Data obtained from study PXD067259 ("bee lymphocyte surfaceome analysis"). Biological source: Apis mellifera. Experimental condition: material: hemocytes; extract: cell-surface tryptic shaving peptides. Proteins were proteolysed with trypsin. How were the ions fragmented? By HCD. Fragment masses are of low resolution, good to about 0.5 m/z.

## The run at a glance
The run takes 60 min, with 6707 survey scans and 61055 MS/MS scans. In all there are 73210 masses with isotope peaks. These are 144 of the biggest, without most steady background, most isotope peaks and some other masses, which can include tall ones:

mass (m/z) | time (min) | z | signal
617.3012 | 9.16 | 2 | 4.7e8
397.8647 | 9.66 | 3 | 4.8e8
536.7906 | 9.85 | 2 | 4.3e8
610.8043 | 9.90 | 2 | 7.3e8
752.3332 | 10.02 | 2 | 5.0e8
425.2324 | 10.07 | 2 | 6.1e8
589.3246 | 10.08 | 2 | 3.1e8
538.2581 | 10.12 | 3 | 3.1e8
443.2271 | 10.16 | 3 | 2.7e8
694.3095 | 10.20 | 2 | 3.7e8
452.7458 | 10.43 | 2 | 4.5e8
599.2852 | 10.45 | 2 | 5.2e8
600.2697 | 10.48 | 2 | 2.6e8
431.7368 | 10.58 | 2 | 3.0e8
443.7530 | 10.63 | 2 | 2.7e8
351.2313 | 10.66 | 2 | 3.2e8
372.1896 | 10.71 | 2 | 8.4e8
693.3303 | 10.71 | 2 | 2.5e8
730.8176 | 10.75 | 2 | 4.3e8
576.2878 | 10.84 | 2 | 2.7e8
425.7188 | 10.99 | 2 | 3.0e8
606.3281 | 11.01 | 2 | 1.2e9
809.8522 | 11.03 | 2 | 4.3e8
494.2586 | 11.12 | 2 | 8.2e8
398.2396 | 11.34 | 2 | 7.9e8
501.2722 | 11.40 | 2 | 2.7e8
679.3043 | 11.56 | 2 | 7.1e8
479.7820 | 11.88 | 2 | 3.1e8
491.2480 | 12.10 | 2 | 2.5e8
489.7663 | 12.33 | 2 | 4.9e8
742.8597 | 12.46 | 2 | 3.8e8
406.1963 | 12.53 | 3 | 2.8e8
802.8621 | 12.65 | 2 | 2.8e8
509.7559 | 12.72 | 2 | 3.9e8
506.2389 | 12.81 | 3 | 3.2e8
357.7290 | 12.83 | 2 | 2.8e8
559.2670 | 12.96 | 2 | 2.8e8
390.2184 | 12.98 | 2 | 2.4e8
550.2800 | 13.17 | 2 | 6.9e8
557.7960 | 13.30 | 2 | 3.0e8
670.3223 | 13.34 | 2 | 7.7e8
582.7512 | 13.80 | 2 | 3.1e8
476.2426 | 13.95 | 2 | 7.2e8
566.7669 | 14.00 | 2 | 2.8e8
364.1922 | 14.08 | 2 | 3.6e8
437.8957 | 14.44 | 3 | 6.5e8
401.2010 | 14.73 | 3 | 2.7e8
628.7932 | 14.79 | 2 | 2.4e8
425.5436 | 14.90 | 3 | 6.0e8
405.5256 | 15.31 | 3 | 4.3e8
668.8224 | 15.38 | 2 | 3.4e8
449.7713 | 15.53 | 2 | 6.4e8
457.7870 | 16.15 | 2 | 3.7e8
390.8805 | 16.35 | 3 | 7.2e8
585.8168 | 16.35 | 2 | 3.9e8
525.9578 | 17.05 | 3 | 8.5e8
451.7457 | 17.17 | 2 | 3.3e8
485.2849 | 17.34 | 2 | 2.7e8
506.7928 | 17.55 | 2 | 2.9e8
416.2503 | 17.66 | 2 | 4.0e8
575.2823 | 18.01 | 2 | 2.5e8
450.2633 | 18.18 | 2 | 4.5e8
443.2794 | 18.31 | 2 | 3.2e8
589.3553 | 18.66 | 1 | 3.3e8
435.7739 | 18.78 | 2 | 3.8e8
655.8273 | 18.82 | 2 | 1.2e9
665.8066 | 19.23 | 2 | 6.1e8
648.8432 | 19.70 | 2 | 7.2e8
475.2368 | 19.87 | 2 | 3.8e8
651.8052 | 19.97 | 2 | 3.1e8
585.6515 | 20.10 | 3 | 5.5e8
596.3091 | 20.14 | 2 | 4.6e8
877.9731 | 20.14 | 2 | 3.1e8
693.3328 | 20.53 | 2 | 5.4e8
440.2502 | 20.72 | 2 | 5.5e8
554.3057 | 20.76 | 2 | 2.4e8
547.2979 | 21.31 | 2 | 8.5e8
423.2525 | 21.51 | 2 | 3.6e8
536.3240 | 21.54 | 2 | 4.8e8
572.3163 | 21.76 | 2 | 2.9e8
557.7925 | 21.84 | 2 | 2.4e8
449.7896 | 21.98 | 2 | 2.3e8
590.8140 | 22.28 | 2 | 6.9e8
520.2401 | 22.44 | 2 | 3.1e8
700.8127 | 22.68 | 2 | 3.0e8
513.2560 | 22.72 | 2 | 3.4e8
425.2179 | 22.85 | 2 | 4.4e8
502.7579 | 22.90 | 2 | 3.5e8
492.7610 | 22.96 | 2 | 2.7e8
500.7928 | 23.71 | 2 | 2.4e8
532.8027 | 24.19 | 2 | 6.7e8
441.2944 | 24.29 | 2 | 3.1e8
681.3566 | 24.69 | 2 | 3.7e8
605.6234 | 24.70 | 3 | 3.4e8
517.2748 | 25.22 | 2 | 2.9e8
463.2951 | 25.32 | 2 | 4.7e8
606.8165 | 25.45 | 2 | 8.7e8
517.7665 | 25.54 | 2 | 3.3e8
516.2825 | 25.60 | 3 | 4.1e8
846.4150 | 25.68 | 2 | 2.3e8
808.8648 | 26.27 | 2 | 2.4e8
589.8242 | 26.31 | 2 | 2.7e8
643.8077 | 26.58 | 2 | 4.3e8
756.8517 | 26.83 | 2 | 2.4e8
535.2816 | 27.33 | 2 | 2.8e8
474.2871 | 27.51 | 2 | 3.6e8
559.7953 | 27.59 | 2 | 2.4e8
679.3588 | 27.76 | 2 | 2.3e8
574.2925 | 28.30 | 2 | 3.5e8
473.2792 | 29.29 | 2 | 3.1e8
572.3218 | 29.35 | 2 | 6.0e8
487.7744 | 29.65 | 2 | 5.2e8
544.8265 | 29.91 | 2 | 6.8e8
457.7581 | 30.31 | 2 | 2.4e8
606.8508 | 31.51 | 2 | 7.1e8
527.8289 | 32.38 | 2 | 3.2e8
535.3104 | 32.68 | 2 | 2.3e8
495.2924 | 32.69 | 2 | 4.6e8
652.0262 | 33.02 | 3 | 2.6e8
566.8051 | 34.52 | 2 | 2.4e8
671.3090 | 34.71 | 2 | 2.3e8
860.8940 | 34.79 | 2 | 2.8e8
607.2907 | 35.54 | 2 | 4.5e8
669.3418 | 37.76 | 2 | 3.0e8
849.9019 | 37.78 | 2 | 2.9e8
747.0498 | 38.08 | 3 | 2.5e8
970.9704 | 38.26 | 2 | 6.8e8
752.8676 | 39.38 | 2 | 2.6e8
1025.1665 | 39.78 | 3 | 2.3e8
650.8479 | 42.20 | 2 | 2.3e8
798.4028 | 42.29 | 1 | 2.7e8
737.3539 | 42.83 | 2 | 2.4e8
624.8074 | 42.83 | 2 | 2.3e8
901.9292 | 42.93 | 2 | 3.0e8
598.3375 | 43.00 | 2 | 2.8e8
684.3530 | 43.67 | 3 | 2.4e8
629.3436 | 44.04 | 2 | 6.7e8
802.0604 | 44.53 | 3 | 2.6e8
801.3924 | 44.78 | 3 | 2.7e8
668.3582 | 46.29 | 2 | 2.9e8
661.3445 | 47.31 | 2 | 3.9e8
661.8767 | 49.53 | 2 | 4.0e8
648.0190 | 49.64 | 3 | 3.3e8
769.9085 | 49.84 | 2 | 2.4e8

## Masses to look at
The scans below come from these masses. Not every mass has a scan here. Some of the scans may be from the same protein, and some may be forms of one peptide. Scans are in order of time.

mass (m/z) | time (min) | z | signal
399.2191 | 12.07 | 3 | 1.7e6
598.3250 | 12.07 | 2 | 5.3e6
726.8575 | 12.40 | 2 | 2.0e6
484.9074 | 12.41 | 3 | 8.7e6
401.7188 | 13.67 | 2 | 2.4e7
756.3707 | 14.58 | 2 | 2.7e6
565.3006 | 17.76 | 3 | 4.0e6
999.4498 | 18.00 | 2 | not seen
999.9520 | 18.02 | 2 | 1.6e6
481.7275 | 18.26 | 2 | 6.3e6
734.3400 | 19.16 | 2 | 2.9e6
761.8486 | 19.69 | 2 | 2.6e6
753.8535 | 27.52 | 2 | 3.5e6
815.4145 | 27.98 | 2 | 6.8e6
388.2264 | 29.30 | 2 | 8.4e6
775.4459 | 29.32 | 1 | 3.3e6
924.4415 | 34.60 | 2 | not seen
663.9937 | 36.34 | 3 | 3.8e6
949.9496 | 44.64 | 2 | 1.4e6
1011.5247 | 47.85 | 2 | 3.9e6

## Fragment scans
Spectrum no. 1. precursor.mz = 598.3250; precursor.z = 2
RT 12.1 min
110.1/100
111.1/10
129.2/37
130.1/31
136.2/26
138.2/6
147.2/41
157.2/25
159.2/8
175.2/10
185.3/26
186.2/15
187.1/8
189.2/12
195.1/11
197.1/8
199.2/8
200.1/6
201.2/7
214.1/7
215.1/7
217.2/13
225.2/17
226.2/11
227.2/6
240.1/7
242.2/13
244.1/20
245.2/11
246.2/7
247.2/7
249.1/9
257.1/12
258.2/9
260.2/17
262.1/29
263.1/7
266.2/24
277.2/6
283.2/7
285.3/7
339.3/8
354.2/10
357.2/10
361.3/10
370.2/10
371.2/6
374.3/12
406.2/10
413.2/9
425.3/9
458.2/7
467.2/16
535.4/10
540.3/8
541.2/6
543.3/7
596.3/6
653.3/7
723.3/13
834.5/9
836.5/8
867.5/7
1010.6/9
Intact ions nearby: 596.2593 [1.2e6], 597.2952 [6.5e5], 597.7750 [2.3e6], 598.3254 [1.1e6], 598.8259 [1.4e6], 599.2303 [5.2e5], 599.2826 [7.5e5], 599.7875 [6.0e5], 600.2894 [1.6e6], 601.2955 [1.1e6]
Ion assignments:
| m/z | ion |
|---|---|
| 147.2 | y1 +K |
| 260.2 | y2 +L |
| 374.3 | y3 +N |
| 225.2 | b2 +HS |
| 354.2 | b3 +E |
| 467.2 | b4 +I |
| 723.3 | b6 +QQ |
| 129.2 | y1-H2O |
| 242.2 | y2-H2O |
| 357.2 | y3-NH3 |
| 197.1 | a2 |
Peptide candidates:
- HSEIQQVNLK - 99%
Protein: Coatomer subunit beta' (LOC409990, A0A7M7GEC3)

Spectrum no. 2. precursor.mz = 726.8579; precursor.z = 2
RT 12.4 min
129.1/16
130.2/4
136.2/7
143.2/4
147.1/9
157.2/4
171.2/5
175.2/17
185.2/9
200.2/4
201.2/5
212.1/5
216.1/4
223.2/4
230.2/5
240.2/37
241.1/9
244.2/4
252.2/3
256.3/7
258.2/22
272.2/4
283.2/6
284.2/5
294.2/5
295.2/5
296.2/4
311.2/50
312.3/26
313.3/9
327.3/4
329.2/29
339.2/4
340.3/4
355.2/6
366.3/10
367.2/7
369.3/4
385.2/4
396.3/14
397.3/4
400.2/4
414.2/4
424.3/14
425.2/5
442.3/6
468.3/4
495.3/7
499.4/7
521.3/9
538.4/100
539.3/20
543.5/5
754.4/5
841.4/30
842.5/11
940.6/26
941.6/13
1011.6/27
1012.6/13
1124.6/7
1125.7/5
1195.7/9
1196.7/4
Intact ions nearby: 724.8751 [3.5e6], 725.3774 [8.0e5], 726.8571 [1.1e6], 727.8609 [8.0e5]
Ion assignments:
| m/z | ion |
|---|---|
| 175.2 | y1 +R |
| 538.4 | y4 +PEH |
| 754.4 | y6 +TD |
| 841.4 | y7 +S |
| 940.6 | y8 +V |
| 1011.6 | y9 +A |
| 1195.7 | y11 +AL |
| 258.2 | b2 +EQ |
| 329.2 | b3 +A |
| 442.3 | b4 +L |
| 1012.6 | b10 |
| 157.2 | y1-H2O |
| 294.2 | y2-H2O |
| 521.3 | y4-NH3 |
| 240.2 | b2-H2O |
| 311.2 | b3-H2O |
| 495.3 | b5-H2O |
| 230.2 | a2 |
| 424.3 | b4-H2O or y3-NH3 |
| 539.3 | y4 M+1 |
| 842.5 | y7 M+1 |
| 941.6 | y8 M+1 |
| 1196.7 | y11 M+1 |
Peptide candidates:
- EQALAVSTDPEHR - 99%
Protein: Coatomer subunit beta' (LOC409990, A0A7M7GEC3)

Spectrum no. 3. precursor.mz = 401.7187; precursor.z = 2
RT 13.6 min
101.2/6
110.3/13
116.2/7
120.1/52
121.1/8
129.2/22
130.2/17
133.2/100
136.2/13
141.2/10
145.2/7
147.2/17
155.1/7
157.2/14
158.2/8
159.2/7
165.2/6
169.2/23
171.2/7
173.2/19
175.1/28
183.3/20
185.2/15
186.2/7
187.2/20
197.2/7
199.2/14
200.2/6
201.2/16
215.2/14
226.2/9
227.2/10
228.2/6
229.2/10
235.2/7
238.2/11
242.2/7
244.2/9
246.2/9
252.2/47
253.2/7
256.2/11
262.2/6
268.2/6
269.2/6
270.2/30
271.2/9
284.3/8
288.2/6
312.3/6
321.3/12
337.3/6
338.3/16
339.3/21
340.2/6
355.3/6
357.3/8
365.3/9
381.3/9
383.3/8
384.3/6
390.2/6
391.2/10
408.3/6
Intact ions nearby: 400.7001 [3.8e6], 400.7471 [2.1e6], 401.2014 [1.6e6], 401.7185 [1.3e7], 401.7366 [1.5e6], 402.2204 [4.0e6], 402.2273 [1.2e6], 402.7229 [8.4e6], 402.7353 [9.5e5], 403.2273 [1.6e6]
Ion assignments: none
Peptide candidates: not identified

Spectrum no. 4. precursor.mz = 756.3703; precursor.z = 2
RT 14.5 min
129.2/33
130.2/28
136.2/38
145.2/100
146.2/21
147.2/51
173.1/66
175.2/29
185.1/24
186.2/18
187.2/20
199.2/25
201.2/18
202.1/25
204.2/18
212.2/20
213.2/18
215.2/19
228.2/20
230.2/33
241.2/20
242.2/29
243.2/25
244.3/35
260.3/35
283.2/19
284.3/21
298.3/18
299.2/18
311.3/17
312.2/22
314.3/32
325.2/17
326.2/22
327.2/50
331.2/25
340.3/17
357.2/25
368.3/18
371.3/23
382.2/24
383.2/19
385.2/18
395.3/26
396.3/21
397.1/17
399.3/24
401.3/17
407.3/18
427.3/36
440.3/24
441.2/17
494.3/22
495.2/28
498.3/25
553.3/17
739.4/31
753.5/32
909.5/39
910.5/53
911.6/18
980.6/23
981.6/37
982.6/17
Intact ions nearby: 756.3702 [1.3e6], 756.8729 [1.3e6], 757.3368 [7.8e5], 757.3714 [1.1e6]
Ion assignments:
| m/z | ion |
|---|---|
| 147.2 | y1 +K |
| 260.3 | y2 +I |
| 753.5 | y6 |
| 909.5 | y8 +GV |
| 980.6 | y9 +A |
| 173.1 | b2 +TA |
| 230.2 | b3 +G |
| 129.2 | y1-H2O |
| 242.2 | y2-H2O |
| 371.3 | y3-H2O |
| 212.2 | b3-H2O |
| 326.2 | b5-H2O |
| 145.2 | a2 |
| 202.1 | a3 |
| 136.2 | Y immonium |
Peptide candidates:
- TAGGGSTAGVSNYEIK - 90%
Protein: Dynactin subunit 1 (LOC413931, A0A7M7SS08)

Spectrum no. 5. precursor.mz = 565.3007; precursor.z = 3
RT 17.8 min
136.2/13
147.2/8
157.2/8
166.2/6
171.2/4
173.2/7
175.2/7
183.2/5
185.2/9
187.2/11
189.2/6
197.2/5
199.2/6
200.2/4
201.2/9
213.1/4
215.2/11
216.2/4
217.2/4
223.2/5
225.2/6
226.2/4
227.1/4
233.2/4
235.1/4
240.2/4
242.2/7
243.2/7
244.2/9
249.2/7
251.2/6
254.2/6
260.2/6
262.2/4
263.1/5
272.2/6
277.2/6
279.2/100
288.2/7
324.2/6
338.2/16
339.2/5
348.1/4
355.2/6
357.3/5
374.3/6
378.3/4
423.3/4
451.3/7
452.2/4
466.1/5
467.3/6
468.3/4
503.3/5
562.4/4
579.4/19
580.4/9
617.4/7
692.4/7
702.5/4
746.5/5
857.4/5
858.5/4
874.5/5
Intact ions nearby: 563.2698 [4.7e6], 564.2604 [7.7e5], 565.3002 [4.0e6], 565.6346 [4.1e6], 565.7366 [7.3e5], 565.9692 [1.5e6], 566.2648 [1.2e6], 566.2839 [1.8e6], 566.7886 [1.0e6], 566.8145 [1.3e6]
Ion assignments:
| m/z | ion |
|---|---|
| 147.2 | y1 +K |
| 260.2 | y2 +L |
| 374.3 | y3 +N |
| 503.3 | y4 +E |
| 617.4 | y5 +N |
| 746.5 | y6 +E |
| 874.5 | y7 +Q |
| 201.2 | b2 +LS |
| 338.2 | b3 +H |
| 451.3 | b4 +L |
| 579.4 | b5 +Q |
| 692.4 | b6 +L |
| 242.2 | y2-H2O |
| 357.3 | y3-NH3 |
| 173.2 | a2 |
| 580.4 | b5 M+1 |
Peptide candidates:
- LSHLQLQQENENLK - 99%
Protein: Dynactin subunit 1 (LOC413931, A0A7M7SS08)

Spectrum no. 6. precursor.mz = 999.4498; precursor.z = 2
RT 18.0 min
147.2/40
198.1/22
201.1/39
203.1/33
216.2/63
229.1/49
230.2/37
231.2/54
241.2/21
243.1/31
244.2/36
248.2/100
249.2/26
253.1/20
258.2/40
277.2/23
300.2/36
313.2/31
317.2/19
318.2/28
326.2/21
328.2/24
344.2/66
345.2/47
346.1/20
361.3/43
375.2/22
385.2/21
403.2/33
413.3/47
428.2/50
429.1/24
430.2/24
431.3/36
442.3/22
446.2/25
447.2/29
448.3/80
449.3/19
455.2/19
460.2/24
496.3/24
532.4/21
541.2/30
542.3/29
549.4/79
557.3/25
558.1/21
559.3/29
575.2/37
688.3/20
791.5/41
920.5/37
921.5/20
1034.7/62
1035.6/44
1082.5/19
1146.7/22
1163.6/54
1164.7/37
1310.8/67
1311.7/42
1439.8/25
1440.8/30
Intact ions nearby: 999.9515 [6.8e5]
Ion assignments:
| m/z | ion |
|---|---|
| 147.2 | y1 +K |
| 248.2 | y2 +T |
| 361.3 | y3 +I |
| 448.3 | y4 +S |
| 549.4 | y5 +T |
| 791.5 | y7 +NQ |
| 920.5 | y8 +E |
| 1034.7 | y9 +N |
| 1163.6 | y10 +E |
| 1310.8 | y11 +F |
| 1439.8 | y12 +E |
| 229.1 | b2 +ID |
| 344.2 | b3 +D |
| 431.3 | b4 +S |
| 559.3 | b5 +Q |
| 688.3 | b6 +E |
| 430.2 | y4-H2O |
| 532.4 | y5-NH3 |
| 1146.7 | y10-NH3 |
| 326.2 | b3-H2O |
| 413.3 | b4-H2O |
| 541.2 | b5-H2O |
| 201.1 | a2 |
| 403.2 | a4 |
| 449.3 | y4 M+1 |
| 921.5 | y8 M+1 |
| 1035.6 | y9 M+1 |
| 1164.7 | y10 M+1 |
| 1311.7 | y11 M+1 |
Peptide candidates:
- IDDSQEFENENQTSITK - 99%
Protein: Zinc finger CCHC domain-containing protein 4 (102653759, A0A7M7LQJ1)

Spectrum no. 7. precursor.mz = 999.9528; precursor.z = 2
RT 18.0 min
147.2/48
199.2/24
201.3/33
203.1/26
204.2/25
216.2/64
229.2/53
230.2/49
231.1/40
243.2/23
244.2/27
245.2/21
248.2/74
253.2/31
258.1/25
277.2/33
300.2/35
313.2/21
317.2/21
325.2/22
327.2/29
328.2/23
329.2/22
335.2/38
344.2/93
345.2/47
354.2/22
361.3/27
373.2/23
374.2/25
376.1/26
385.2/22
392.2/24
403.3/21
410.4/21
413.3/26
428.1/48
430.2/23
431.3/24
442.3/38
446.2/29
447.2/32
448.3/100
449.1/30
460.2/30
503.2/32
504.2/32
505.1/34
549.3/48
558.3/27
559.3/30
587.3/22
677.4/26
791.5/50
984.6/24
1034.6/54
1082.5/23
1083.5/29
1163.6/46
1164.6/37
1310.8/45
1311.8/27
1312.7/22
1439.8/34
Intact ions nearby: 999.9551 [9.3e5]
Ion assignments:
| m/z | ion |
|---|---|
| 147.2 | y1 +K |
| 248.2 | y2 +T |
| 361.3 | y3 +I |
| 448.3 | y4 +S |
| 549.3 | y5 +T |
| 677.4 | y6 +Q |
| 791.5 | y7 +N |
| 1034.6 | y9 +NE |
| 1163.6 | y10 +E |
| 1310.8 | y11 +F |
| 1439.8 | y12 +E |
| 229.2 | b2 +ID |
| 344.2 | b3 +D |
| 431.3 | b4 +S |
| 559.3 | b5 +Q |
| 430.2 | y4-H2O |
| 327.2 | b3-NH3 |
| 413.3 | b4-H2O |
| 201.3 | a2 |
| 403.3 | a4 |
| 449.1 | y4 M+1 |
| 1164.6 | y10 M+1 |
| 1311.8 | y11 M+1 |
Peptide candidates:
- IDDSQEFENENQTSITK selected as M+1 - 99%
Protein: Zinc finger CCHC domain-containing protein 4 (102653759, A0A7M7LQJ1)

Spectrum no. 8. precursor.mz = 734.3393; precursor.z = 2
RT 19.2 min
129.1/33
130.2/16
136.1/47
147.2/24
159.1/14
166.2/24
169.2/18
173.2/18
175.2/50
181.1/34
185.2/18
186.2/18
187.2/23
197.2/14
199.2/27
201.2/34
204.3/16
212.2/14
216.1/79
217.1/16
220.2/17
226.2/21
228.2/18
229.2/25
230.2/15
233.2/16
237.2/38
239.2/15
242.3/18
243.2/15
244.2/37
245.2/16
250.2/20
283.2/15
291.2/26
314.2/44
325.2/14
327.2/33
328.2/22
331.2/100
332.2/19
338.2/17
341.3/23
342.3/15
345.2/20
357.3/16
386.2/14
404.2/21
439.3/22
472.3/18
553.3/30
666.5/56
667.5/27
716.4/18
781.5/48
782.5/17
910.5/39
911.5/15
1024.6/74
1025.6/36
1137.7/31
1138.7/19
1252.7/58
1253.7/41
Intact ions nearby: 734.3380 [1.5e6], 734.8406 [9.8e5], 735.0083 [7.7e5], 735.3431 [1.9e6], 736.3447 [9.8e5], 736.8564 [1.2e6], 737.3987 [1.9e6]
Ion assignments:
| m/z | ion |
|---|---|
| 175.2 | y1 +R |
| 338.2 | y2 +Y |
| 439.3 | y3 +T |
| 553.3 | y4 +N |
| 666.5 | y5 +L |
| 781.5 | y6 +D |
| 910.5 | y7 +E |
| 1024.6 | y8 +N |
| 1137.7 | y9 +L |
| 1252.7 | y10 +D |
| 216.1 | b2 +SQ |
| 331.2 | b3 +D |
| 199.2 | b2-NH3 |
| 314.2 | b3-NH3 |
| 136.1 | Y immonium |
| 667.5 | y5 M+1 |
| 782.5 | y6 M+1 |
| 911.5 | y7 M+1 |
| 1025.6 | y8 M+1 |
| 1138.7 | y9 M+1 |
| 1253.7 | y10 M+1 |
Peptide candidates:
- SQDLNEDLNTYR - 99%
Protein: Ribosome biogenesis protein BMS1 homolog (LOC414048, A0A7M7H0V1)

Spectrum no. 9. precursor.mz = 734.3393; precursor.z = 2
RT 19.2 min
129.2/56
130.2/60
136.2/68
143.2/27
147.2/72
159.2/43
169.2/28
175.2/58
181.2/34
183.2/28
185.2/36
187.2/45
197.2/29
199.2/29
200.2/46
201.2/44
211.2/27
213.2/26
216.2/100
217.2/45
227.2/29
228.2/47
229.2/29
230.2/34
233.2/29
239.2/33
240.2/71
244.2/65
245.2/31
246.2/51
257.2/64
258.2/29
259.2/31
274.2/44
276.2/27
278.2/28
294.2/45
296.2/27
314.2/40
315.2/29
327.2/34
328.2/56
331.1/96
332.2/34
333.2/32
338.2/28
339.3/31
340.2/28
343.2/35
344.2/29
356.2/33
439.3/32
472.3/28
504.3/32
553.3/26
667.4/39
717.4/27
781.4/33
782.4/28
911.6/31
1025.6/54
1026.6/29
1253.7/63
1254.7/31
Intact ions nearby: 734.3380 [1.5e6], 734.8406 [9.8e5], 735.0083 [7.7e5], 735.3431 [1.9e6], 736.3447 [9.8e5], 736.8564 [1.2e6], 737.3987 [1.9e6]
Same precursor as scan 8 and at about the same time. The peaks in common include that scan's b2, b3, y1, y2, y3, y4 and y6.
Ion assignments:
| m/z | ion |
|---|---|
| 175.2 | y1 +R |
| 338.2 | y2 +Y |
| 439.3 | y3 +T |
| 553.3 | y4 +N |
| 781.4 | y6 +DL |
| 216.2 | b2 +SQ |
| 331.1 | b3 +D |
| 199.2 | b2-NH3 |
| 314.2 | b3-NH3 |
| 136.2 | Y immonium |
Peptide candidates:
- SQDLNEDLNTYR - 99%
Protein: Ribosome biogenesis protein BMS1 homolog (LOC414048, A0A7M7H0V1)

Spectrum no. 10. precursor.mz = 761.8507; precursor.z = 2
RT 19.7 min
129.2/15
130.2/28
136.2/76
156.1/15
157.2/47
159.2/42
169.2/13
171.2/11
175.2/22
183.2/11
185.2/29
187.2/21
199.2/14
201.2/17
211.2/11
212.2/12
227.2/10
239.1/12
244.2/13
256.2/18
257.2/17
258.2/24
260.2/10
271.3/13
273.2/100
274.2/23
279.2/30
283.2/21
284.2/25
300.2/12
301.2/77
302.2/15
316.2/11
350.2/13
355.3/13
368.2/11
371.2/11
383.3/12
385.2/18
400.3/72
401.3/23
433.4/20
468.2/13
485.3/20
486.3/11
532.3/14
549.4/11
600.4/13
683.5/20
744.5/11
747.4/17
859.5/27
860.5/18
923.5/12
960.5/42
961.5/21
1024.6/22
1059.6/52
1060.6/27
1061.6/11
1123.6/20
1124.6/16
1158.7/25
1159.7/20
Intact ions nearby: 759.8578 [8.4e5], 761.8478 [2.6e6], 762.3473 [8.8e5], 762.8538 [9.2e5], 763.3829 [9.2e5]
Ion assignments:
| m/z | ion |
|---|---|
| 175.2 | y1 +R |
| 549.4 | y4 +M(ox)QV |
| 923.5 | y8 |
| 1024.6 | y9 +T |
| 1123.6 | y10 +V |
| 301.2 | b2 +NW |
| 400.3 | b3 +V |
| 600.4 | b5 +VT |
| 744.5 | b7 +GS |
| 859.5 | b8 +D |
| 157.2 | y1-H2O |
| 256.2 | y2-H2O |
| 532.3 | y4-NH3 |
| 283.2 | b2-H2O |
| 284.2 | b2-NH3 |
| 383.3 | b3-NH3 |
| 273.2 | a2 |
| 159.2 | W immonium |
| 401.3 | b3 M+1 |
| 860.5 | b8 M+1 |
| 1124.6 | y10 M+1 |
Peptide candidates:
- NWVVTGSDDM(ox)QVR - 99%
Protein: Coatomer subunit beta' (LOC409990, A0A7M7GEC3)

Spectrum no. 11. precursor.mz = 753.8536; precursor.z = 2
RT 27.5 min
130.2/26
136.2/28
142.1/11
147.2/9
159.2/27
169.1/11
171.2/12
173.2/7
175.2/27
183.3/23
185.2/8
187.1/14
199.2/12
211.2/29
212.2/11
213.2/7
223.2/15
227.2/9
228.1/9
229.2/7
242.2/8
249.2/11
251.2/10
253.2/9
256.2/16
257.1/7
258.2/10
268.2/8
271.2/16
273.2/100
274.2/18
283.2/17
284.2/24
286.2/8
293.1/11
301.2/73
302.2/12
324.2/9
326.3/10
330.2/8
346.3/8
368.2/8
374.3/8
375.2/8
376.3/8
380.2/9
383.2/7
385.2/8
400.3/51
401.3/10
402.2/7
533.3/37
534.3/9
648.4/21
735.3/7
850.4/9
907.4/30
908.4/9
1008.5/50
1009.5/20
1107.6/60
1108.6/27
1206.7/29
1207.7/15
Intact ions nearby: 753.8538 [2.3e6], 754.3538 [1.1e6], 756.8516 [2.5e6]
Relative to scan 10, this peptide measures about 15.99 Da lighter. The peaks in common include that scan's b2, b3 and y1. Shifted by that mass: scan 10's y4 to 533.3, y8 to 907.4, y9 to 1008.5, y10 to 1107.6.
Ion assignments:
| m/z | ion |
|---|---|
| 175.2 | y1 +R |
| 533.3 | y4 +MQV |
| 648.4 | y5 +D |
| 850.4 | y7 +SD |
| 907.4 | y8 +G |
| 1008.5 | y9 +T |
| 1107.6 | y10 +V |
| 1206.7 | y11 +V |
| 301.2 | b2 +NW |
| 400.3 | b3 +V |
| 256.2 | y2-H2O |
| 385.2 | y3-NH3 |
| 283.2 | b2-H2O |
| 284.2 | b2-NH3 |
| 383.2 | b3-NH3 |
| 273.2 | a2 |
| 159.2 | W immonium |
| 401.3 | b3 M+1 |
| 534.3 | y4 M+1 |
| 908.4 | y8 M+1 |
| 1009.5 | y9 M+1 |
| 1108.6 | y10 M+1 |
| 1207.7 | y11 M+1 |
Peptide candidates:
- NWVVTGSDDMQVR - 99%
Protein: Coatomer subunit beta' (LOC409990, A0A7M7GEC3)

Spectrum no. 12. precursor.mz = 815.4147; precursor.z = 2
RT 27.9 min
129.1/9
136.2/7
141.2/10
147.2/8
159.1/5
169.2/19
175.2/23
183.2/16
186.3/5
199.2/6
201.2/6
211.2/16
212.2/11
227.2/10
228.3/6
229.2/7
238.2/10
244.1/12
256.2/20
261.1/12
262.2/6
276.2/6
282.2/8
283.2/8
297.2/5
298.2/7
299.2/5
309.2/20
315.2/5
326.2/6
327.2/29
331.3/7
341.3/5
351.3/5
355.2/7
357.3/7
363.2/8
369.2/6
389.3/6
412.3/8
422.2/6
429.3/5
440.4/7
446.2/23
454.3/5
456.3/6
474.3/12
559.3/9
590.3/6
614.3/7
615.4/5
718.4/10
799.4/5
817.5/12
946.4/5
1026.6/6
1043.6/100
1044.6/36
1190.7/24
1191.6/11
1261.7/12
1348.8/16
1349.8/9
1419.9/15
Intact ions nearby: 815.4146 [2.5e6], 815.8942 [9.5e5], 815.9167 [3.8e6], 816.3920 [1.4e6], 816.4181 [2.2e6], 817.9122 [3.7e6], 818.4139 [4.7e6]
Ion assignments:
| m/z | ion |
|---|---|
| 175.2 | y1 +R |
| 389.3 | y3 +VD |
| 590.3 | y5 +SN |
| 718.4 | y6 +Q |
| 817.5 | y7 +V |
| 946.4 | y8 +E |
| 1043.6 | y9 +P |
| 1190.7 | y10 +F |
| 1261.7 | y11 +A |
| 1348.8 | y12 +S |
| 1419.9 | y13 +A |
| 211.2 | b2 +IP |
| 282.2 | b3 +A |
| 369.2 | b4 +S |
| 440.4 | b5 +A |
| 1026.6 | y9-NH3 |
| 351.3 | b4-H2O |
| 422.2 | b5-H2O |
| 183.2 | a2 |
| 341.3 | a4 |
| 412.3 | a5 |
| 559.3 | a6 |
| 1044.6 | y9 M+1 |
| 1191.6 | y10 M+1 |
| 1349.8 | y12 M+1 |
Peptide candidates:
- IPASAFPEVQSNVDR - 99%
Protein: Coatomer subunit beta' (LOC409990, A0A7M7GEC3)

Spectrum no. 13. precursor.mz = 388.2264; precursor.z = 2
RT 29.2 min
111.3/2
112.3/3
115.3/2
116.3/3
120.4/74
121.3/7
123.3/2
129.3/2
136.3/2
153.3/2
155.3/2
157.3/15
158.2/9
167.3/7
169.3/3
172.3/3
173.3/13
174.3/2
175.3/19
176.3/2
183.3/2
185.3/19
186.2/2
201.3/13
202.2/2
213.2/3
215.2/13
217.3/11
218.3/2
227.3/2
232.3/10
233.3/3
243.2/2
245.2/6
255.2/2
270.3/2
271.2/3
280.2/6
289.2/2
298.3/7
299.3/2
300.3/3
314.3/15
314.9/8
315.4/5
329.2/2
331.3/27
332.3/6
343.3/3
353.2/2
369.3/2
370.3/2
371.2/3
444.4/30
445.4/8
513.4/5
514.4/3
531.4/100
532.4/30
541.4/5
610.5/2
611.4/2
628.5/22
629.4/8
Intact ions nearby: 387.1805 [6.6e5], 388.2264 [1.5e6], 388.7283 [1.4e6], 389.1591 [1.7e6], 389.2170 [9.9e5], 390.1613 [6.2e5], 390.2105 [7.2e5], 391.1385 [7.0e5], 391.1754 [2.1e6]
Ion assignments:
| m/z | ion |
|---|---|
| 175.3 | y1 +R |
| 232.3 | y2 +G |
| 331.3 | y3 +V |
| 444.4 | y4 +L |
| 541.4 | y5 +P |
| 271.2 | y5++ |
| 628.5 | y6 +S |
| 314.9 | y6++ |
| 332.3 | b3 +FSP |
| 445.4 | b4 +L |
| 157.3 | y1-H2O |
| 215.2 | y2-NH3 |
| 610.5 | y6-H2O |
| 217.3 | b2-H2O |
| 314.3 | b3-H2O or y3-NH3 |
| 629.4 | y6 M+1 |
Peptide candidates:
- FSPLVGR - 95%
Protein: F-actin-uncapping protein LRRC16A isoform X1 (LOC552026, A0A7M7LPA9)

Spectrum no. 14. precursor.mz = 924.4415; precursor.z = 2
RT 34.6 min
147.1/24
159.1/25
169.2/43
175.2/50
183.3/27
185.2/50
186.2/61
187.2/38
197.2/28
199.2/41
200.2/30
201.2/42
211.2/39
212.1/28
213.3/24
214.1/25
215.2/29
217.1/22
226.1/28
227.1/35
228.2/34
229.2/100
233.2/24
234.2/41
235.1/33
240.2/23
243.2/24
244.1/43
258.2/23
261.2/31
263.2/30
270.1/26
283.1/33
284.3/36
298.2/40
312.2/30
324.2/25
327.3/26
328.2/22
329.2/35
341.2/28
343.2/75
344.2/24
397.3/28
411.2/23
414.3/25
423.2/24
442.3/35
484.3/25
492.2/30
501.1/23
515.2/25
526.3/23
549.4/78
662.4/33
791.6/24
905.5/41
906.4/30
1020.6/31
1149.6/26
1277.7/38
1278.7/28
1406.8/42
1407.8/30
Ion assignments:
| m/z | ion |
|---|---|
| 175.2 | y1 +R |
| 492.2 | y4 +GIF |
| 549.4 | y5 +G |
| 662.4 | y6 +I |
| 791.6 | y7 +E |
| 905.5 | y8 +N |
| 1020.6 | y9 +D |
| 1149.6 | y10 +E |
| 1277.7 | y11 +Q |
| 1406.8 | y12 +E |
| 229.2 | b2 +VE |
| 343.2 | b3 +N |
| 442.3 | b4 +V |
| 211.2 | b2-H2O |
| 201.2 | a2 |
| 414.3 | a4 |
| 906.4 | y8 M+1 |
| 1278.7 | y11 M+1 |
| 1407.8 | y12 M+1 |
Peptide candidates:
- VENVEQEDNEIGGIFR - 99%
Protein: Ribosome biogenesis protein BMS1 homolog (LOC414048, A0A7M7H0V1)

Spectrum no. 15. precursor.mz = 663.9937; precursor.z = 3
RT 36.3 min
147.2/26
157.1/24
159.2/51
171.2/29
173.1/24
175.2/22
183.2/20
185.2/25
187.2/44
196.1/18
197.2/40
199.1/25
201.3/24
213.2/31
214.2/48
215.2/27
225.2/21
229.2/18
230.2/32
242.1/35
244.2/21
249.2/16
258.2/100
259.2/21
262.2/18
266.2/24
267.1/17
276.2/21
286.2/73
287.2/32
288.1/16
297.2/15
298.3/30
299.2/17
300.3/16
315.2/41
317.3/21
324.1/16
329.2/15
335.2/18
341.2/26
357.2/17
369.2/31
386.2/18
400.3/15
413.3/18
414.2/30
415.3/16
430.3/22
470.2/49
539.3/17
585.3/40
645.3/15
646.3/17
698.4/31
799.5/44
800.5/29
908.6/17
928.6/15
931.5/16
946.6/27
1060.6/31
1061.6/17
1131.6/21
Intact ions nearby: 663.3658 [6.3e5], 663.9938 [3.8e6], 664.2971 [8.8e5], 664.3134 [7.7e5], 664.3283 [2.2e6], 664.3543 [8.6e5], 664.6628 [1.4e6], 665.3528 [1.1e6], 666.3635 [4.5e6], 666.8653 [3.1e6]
Ion assignments:
| m/z | ion |
|---|---|
| 147.2 | y1 +K |
| 276.2 | y2 +E |
| 413.3 | y3 +H |
| 470.2 | y4 +G |
| 585.3 | y5 +D |
| 698.4 | y6 +L |
| 799.5 | y7 +T |
| 400.3 | y7++ |
| 946.6 | y8 +F |
| 1060.6 | y9 +N |
| 1131.6 | y10 +A |
| 286.2 | b2 +VW |
| 414.2 | b3 +Q |
| 258.2 | a2 |
| 386.2 | a3 |
| 159.2 | W immonium |
| 800.5 | y7 M+1 |
| 1061.6 | y9 M+1 |
Peptide candidates:
- VWQLGSSTANFTLDGHEK - 99%
Protein: Coatomer subunit beta' (LOC409990, A0A7M7GEC3)

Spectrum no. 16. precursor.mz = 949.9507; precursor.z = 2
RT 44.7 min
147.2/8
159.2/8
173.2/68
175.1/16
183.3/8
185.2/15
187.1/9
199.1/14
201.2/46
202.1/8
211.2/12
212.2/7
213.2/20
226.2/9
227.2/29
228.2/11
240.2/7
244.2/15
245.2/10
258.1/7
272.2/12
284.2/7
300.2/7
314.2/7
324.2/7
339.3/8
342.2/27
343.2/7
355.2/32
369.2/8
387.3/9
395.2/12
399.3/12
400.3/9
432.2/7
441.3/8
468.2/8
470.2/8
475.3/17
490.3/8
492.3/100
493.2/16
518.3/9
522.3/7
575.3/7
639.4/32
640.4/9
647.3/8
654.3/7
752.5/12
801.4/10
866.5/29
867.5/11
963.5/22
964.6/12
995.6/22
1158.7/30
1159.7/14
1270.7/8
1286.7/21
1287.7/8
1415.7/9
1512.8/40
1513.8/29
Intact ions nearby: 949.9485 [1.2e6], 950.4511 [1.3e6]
Ion assignments:
| m/z | ion |
|---|---|
| 175.1 | y1 +R |
| 395.2 | y3 +GY |
| 492.3 | y4 +P |
| 639.4 | y5 +F |
| 752.5 | y6 +L |
| 866.5 | y7 +N |
| 995.6 | y8 +E |
| 1158.7 | y9 +Y |
| 1286.7 | y10 +Q |
| 1415.7 | y11 +E |
| 1512.8 | y12 +P |
| 201.2 | b2 +SL |
| 272.2 | b3 +A |
| 387.3 | b4 +D |
| 475.3 | y4-NH3 |
| 183.3 | b2-H2O |
| 369.2 | b4-H2O |
| 173.2 | a2 |
| 244.2 | a3 |
| 493.2 | y4 M+1 |
| 640.4 | y5 M+1 |
| 867.5 | y7 M+1 |
| 1159.7 | y9 M+1 |
| 1287.7 | y10 M+1 |
| 1513.8 | y12 M+1 |
Peptide candidates:
- SLADPEQYENLFPGYR - 99%
Protein: Coatomer subunit beta' (LOC409990, A0A7M7GEC3)

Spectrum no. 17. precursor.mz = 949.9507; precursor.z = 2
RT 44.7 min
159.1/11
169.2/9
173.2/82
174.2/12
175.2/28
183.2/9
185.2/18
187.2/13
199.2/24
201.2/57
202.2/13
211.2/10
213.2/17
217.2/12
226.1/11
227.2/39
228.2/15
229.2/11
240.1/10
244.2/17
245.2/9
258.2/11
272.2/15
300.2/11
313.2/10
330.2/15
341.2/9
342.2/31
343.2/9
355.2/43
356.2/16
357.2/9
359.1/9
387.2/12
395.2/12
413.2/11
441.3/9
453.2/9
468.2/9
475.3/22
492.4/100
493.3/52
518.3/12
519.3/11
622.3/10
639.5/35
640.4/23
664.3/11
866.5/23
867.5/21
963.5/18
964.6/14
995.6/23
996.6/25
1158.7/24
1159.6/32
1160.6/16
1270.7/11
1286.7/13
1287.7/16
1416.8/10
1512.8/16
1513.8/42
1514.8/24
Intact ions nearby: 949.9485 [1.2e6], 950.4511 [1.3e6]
Same precursor as scan 16 and at about the same time. Shared peaks include that scan's y3, y4, y5, y7, y8, y9, y10 and y12.
Ion assignments:
| m/z | ion |
|---|---|
| 175.2 | y1 +R |
| 395.2 | y3 +GY |
| 492.4 | y4 +P |
| 639.5 | y5 +F |
| 866.5 | y7 +NL |
| 995.6 | y8 +E |
| 1158.7 | y9 +Y |
| 1286.7 | y10 +Q |
| 1512.8 | y12 +PE |
| 201.2 | b2 +SL |
| 272.2 | b3 +A |
| 387.2 | b4 +D |
| 475.3 | y4-NH3 |
| 183.2 | b2-H2O |
| 173.2 | a2 |
| 244.2 | a3 |
Peptide candidates:
- SLADPEQYENLFPGYR - 99%
Protein: Coatomer subunit beta' (LOC409990, A0A7M7GEC3)

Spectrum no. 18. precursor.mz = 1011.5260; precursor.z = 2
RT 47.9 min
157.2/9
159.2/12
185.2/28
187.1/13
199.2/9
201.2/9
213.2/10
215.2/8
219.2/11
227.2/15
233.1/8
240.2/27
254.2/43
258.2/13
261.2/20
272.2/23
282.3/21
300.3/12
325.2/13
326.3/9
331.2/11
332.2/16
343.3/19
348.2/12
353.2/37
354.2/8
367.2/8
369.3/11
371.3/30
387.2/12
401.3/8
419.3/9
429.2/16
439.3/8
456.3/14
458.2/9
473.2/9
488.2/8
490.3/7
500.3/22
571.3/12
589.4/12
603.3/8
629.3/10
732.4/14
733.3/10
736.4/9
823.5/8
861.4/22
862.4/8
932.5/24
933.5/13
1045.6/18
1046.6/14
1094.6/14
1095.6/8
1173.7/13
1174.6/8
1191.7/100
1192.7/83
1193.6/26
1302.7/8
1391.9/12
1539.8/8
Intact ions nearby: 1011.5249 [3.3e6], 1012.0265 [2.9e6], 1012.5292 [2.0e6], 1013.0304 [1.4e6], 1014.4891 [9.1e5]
Ion assignments:
| m/z | ion |
|---|---|
| 331.2 | y3 +ALK |
| 589.4 | y5 +EE |
| 736.4 | y6 +F |
| 823.5 | y7 +S |
| 1094.6 | y10 +PSS |
| 1191.7 | y11 +P |
| 185.2 | b2 +IA |
| 272.2 | b3 +S |
| 371.3 | b4 +V |
| 571.3 | y5-H2O |
| 490.3 | y9-H2O++ |
| 1173.7 | y11-H2O |
| 254.2 | b3-H2O |
| 353.2 | b4-H2O |
| 157.2 | a2 |
| 343.3 | a4 |
| 456.3 | a5 |
| 1095.6 | y10 M+1 |
| 1192.7 | y11 M+1 |
Peptide candidates:
- IASVIFAEPPSSSFEEALK - 99%
Protein: Regulator of microtubule dynamics protein 1 (LOC412443, A0A7M7GJS6)

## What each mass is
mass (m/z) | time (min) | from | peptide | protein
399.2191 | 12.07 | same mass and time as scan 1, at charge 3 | HSEIQQVNLK | Coatomer subunit beta' (A0A7M7GEC3)
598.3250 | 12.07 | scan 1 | HSEIQQVNLK | Coatomer subunit beta' (A0A7M7GEC3)
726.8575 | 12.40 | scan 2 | EQALAVSTDPEHR | Coatomer subunit beta' (A0A7M7GEC3)
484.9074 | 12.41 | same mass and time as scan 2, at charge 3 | EQALAVSTDPEHR | Coatomer subunit beta' (A0A7M7GEC3)
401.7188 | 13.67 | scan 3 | not assigned | -
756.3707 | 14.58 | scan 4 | TAGGGSTAGVSNYEIK | Dynactin subunit 1 (A0A7M7SS08)
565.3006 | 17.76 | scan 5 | LSHLQLQQENENLK | Dynactin subunit 1 (A0A7M7SS08)
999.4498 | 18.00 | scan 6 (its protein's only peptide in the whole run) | IDDSQEFENENQTSITK | Zinc finger CCHC domain-containing protein 4 (A0A7M7LQJ1) (rests on one peptide)
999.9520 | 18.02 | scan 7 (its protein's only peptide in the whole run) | IDDSQEFENENQTSITK selected as M+1 | Zinc finger CCHC domain-containing protein 4 (A0A7M7LQJ1) (rests on one peptide)
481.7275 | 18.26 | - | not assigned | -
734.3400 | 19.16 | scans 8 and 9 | SQDLNEDLNTYR | Ribosome biogenesis protein BMS1 homolog (A0A7M7H0V1)
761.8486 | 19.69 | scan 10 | NWVVTGSDDM(ox)QVR | Coatomer subunit beta' (A0A7M7GEC3)
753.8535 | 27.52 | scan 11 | NWVVTGSDDMQVR | Coatomer subunit beta' (A0A7M7GEC3)
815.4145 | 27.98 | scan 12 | IPASAFPEVQSNVDR | Coatomer subunit beta' (A0A7M7GEC3)
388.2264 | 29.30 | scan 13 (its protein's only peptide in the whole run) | FSPLVGR | F-actin-uncapping protein LRRC16A isoform X1 (A0A7M7LPA9) (rests on one peptide)
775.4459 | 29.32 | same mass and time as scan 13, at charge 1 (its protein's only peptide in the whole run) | FSPLVGR | F-actin-uncapping protein LRRC16A isoform X1 (A0A7M7LPA9) (rests on one peptide)
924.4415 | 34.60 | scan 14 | VENVEQEDNEIGGIFR | Ribosome biogenesis protein BMS1 homolog (A0A7M7H0V1)
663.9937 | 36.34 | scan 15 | VWQLGSSTANFTLDGHEK | Coatomer subunit beta' (A0A7M7GEC3)
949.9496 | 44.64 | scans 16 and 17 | SLADPEQYENLFPGYR | Coatomer subunit beta' (A0A7M7GEC3)
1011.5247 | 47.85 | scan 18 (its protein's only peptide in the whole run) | IASVIFAEPPSSSFEEALK | Regulator of microtubule dynamics protein 1 (A0A7M7GJS6) (rests on one peptide)

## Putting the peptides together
- Scans 1, 2, 10, 11, 12, 15, 16 and 17: 6 peptides of Coatomer subunit beta' (LOC409990, A0A7M7GEC3). These scans cover residues 70-82, 169-186, 320-329, 627-639, 782-797 and 814-828 of its 864 residues.
- Scans 4 and 5: 2 peptides of Dynactin subunit 1 (LOC413931, A0A7M7SS08). These scans cover residues 239-252 and 381-396 of its 1312 residues.
- Scans 8, 9 and 14: 2 peptides of Ribosome biogenesis protein BMS1 homolog (LOC414048, A0A7M7H0V1). These scans cover residues 384-395 and 654-669 of its 1219 residues.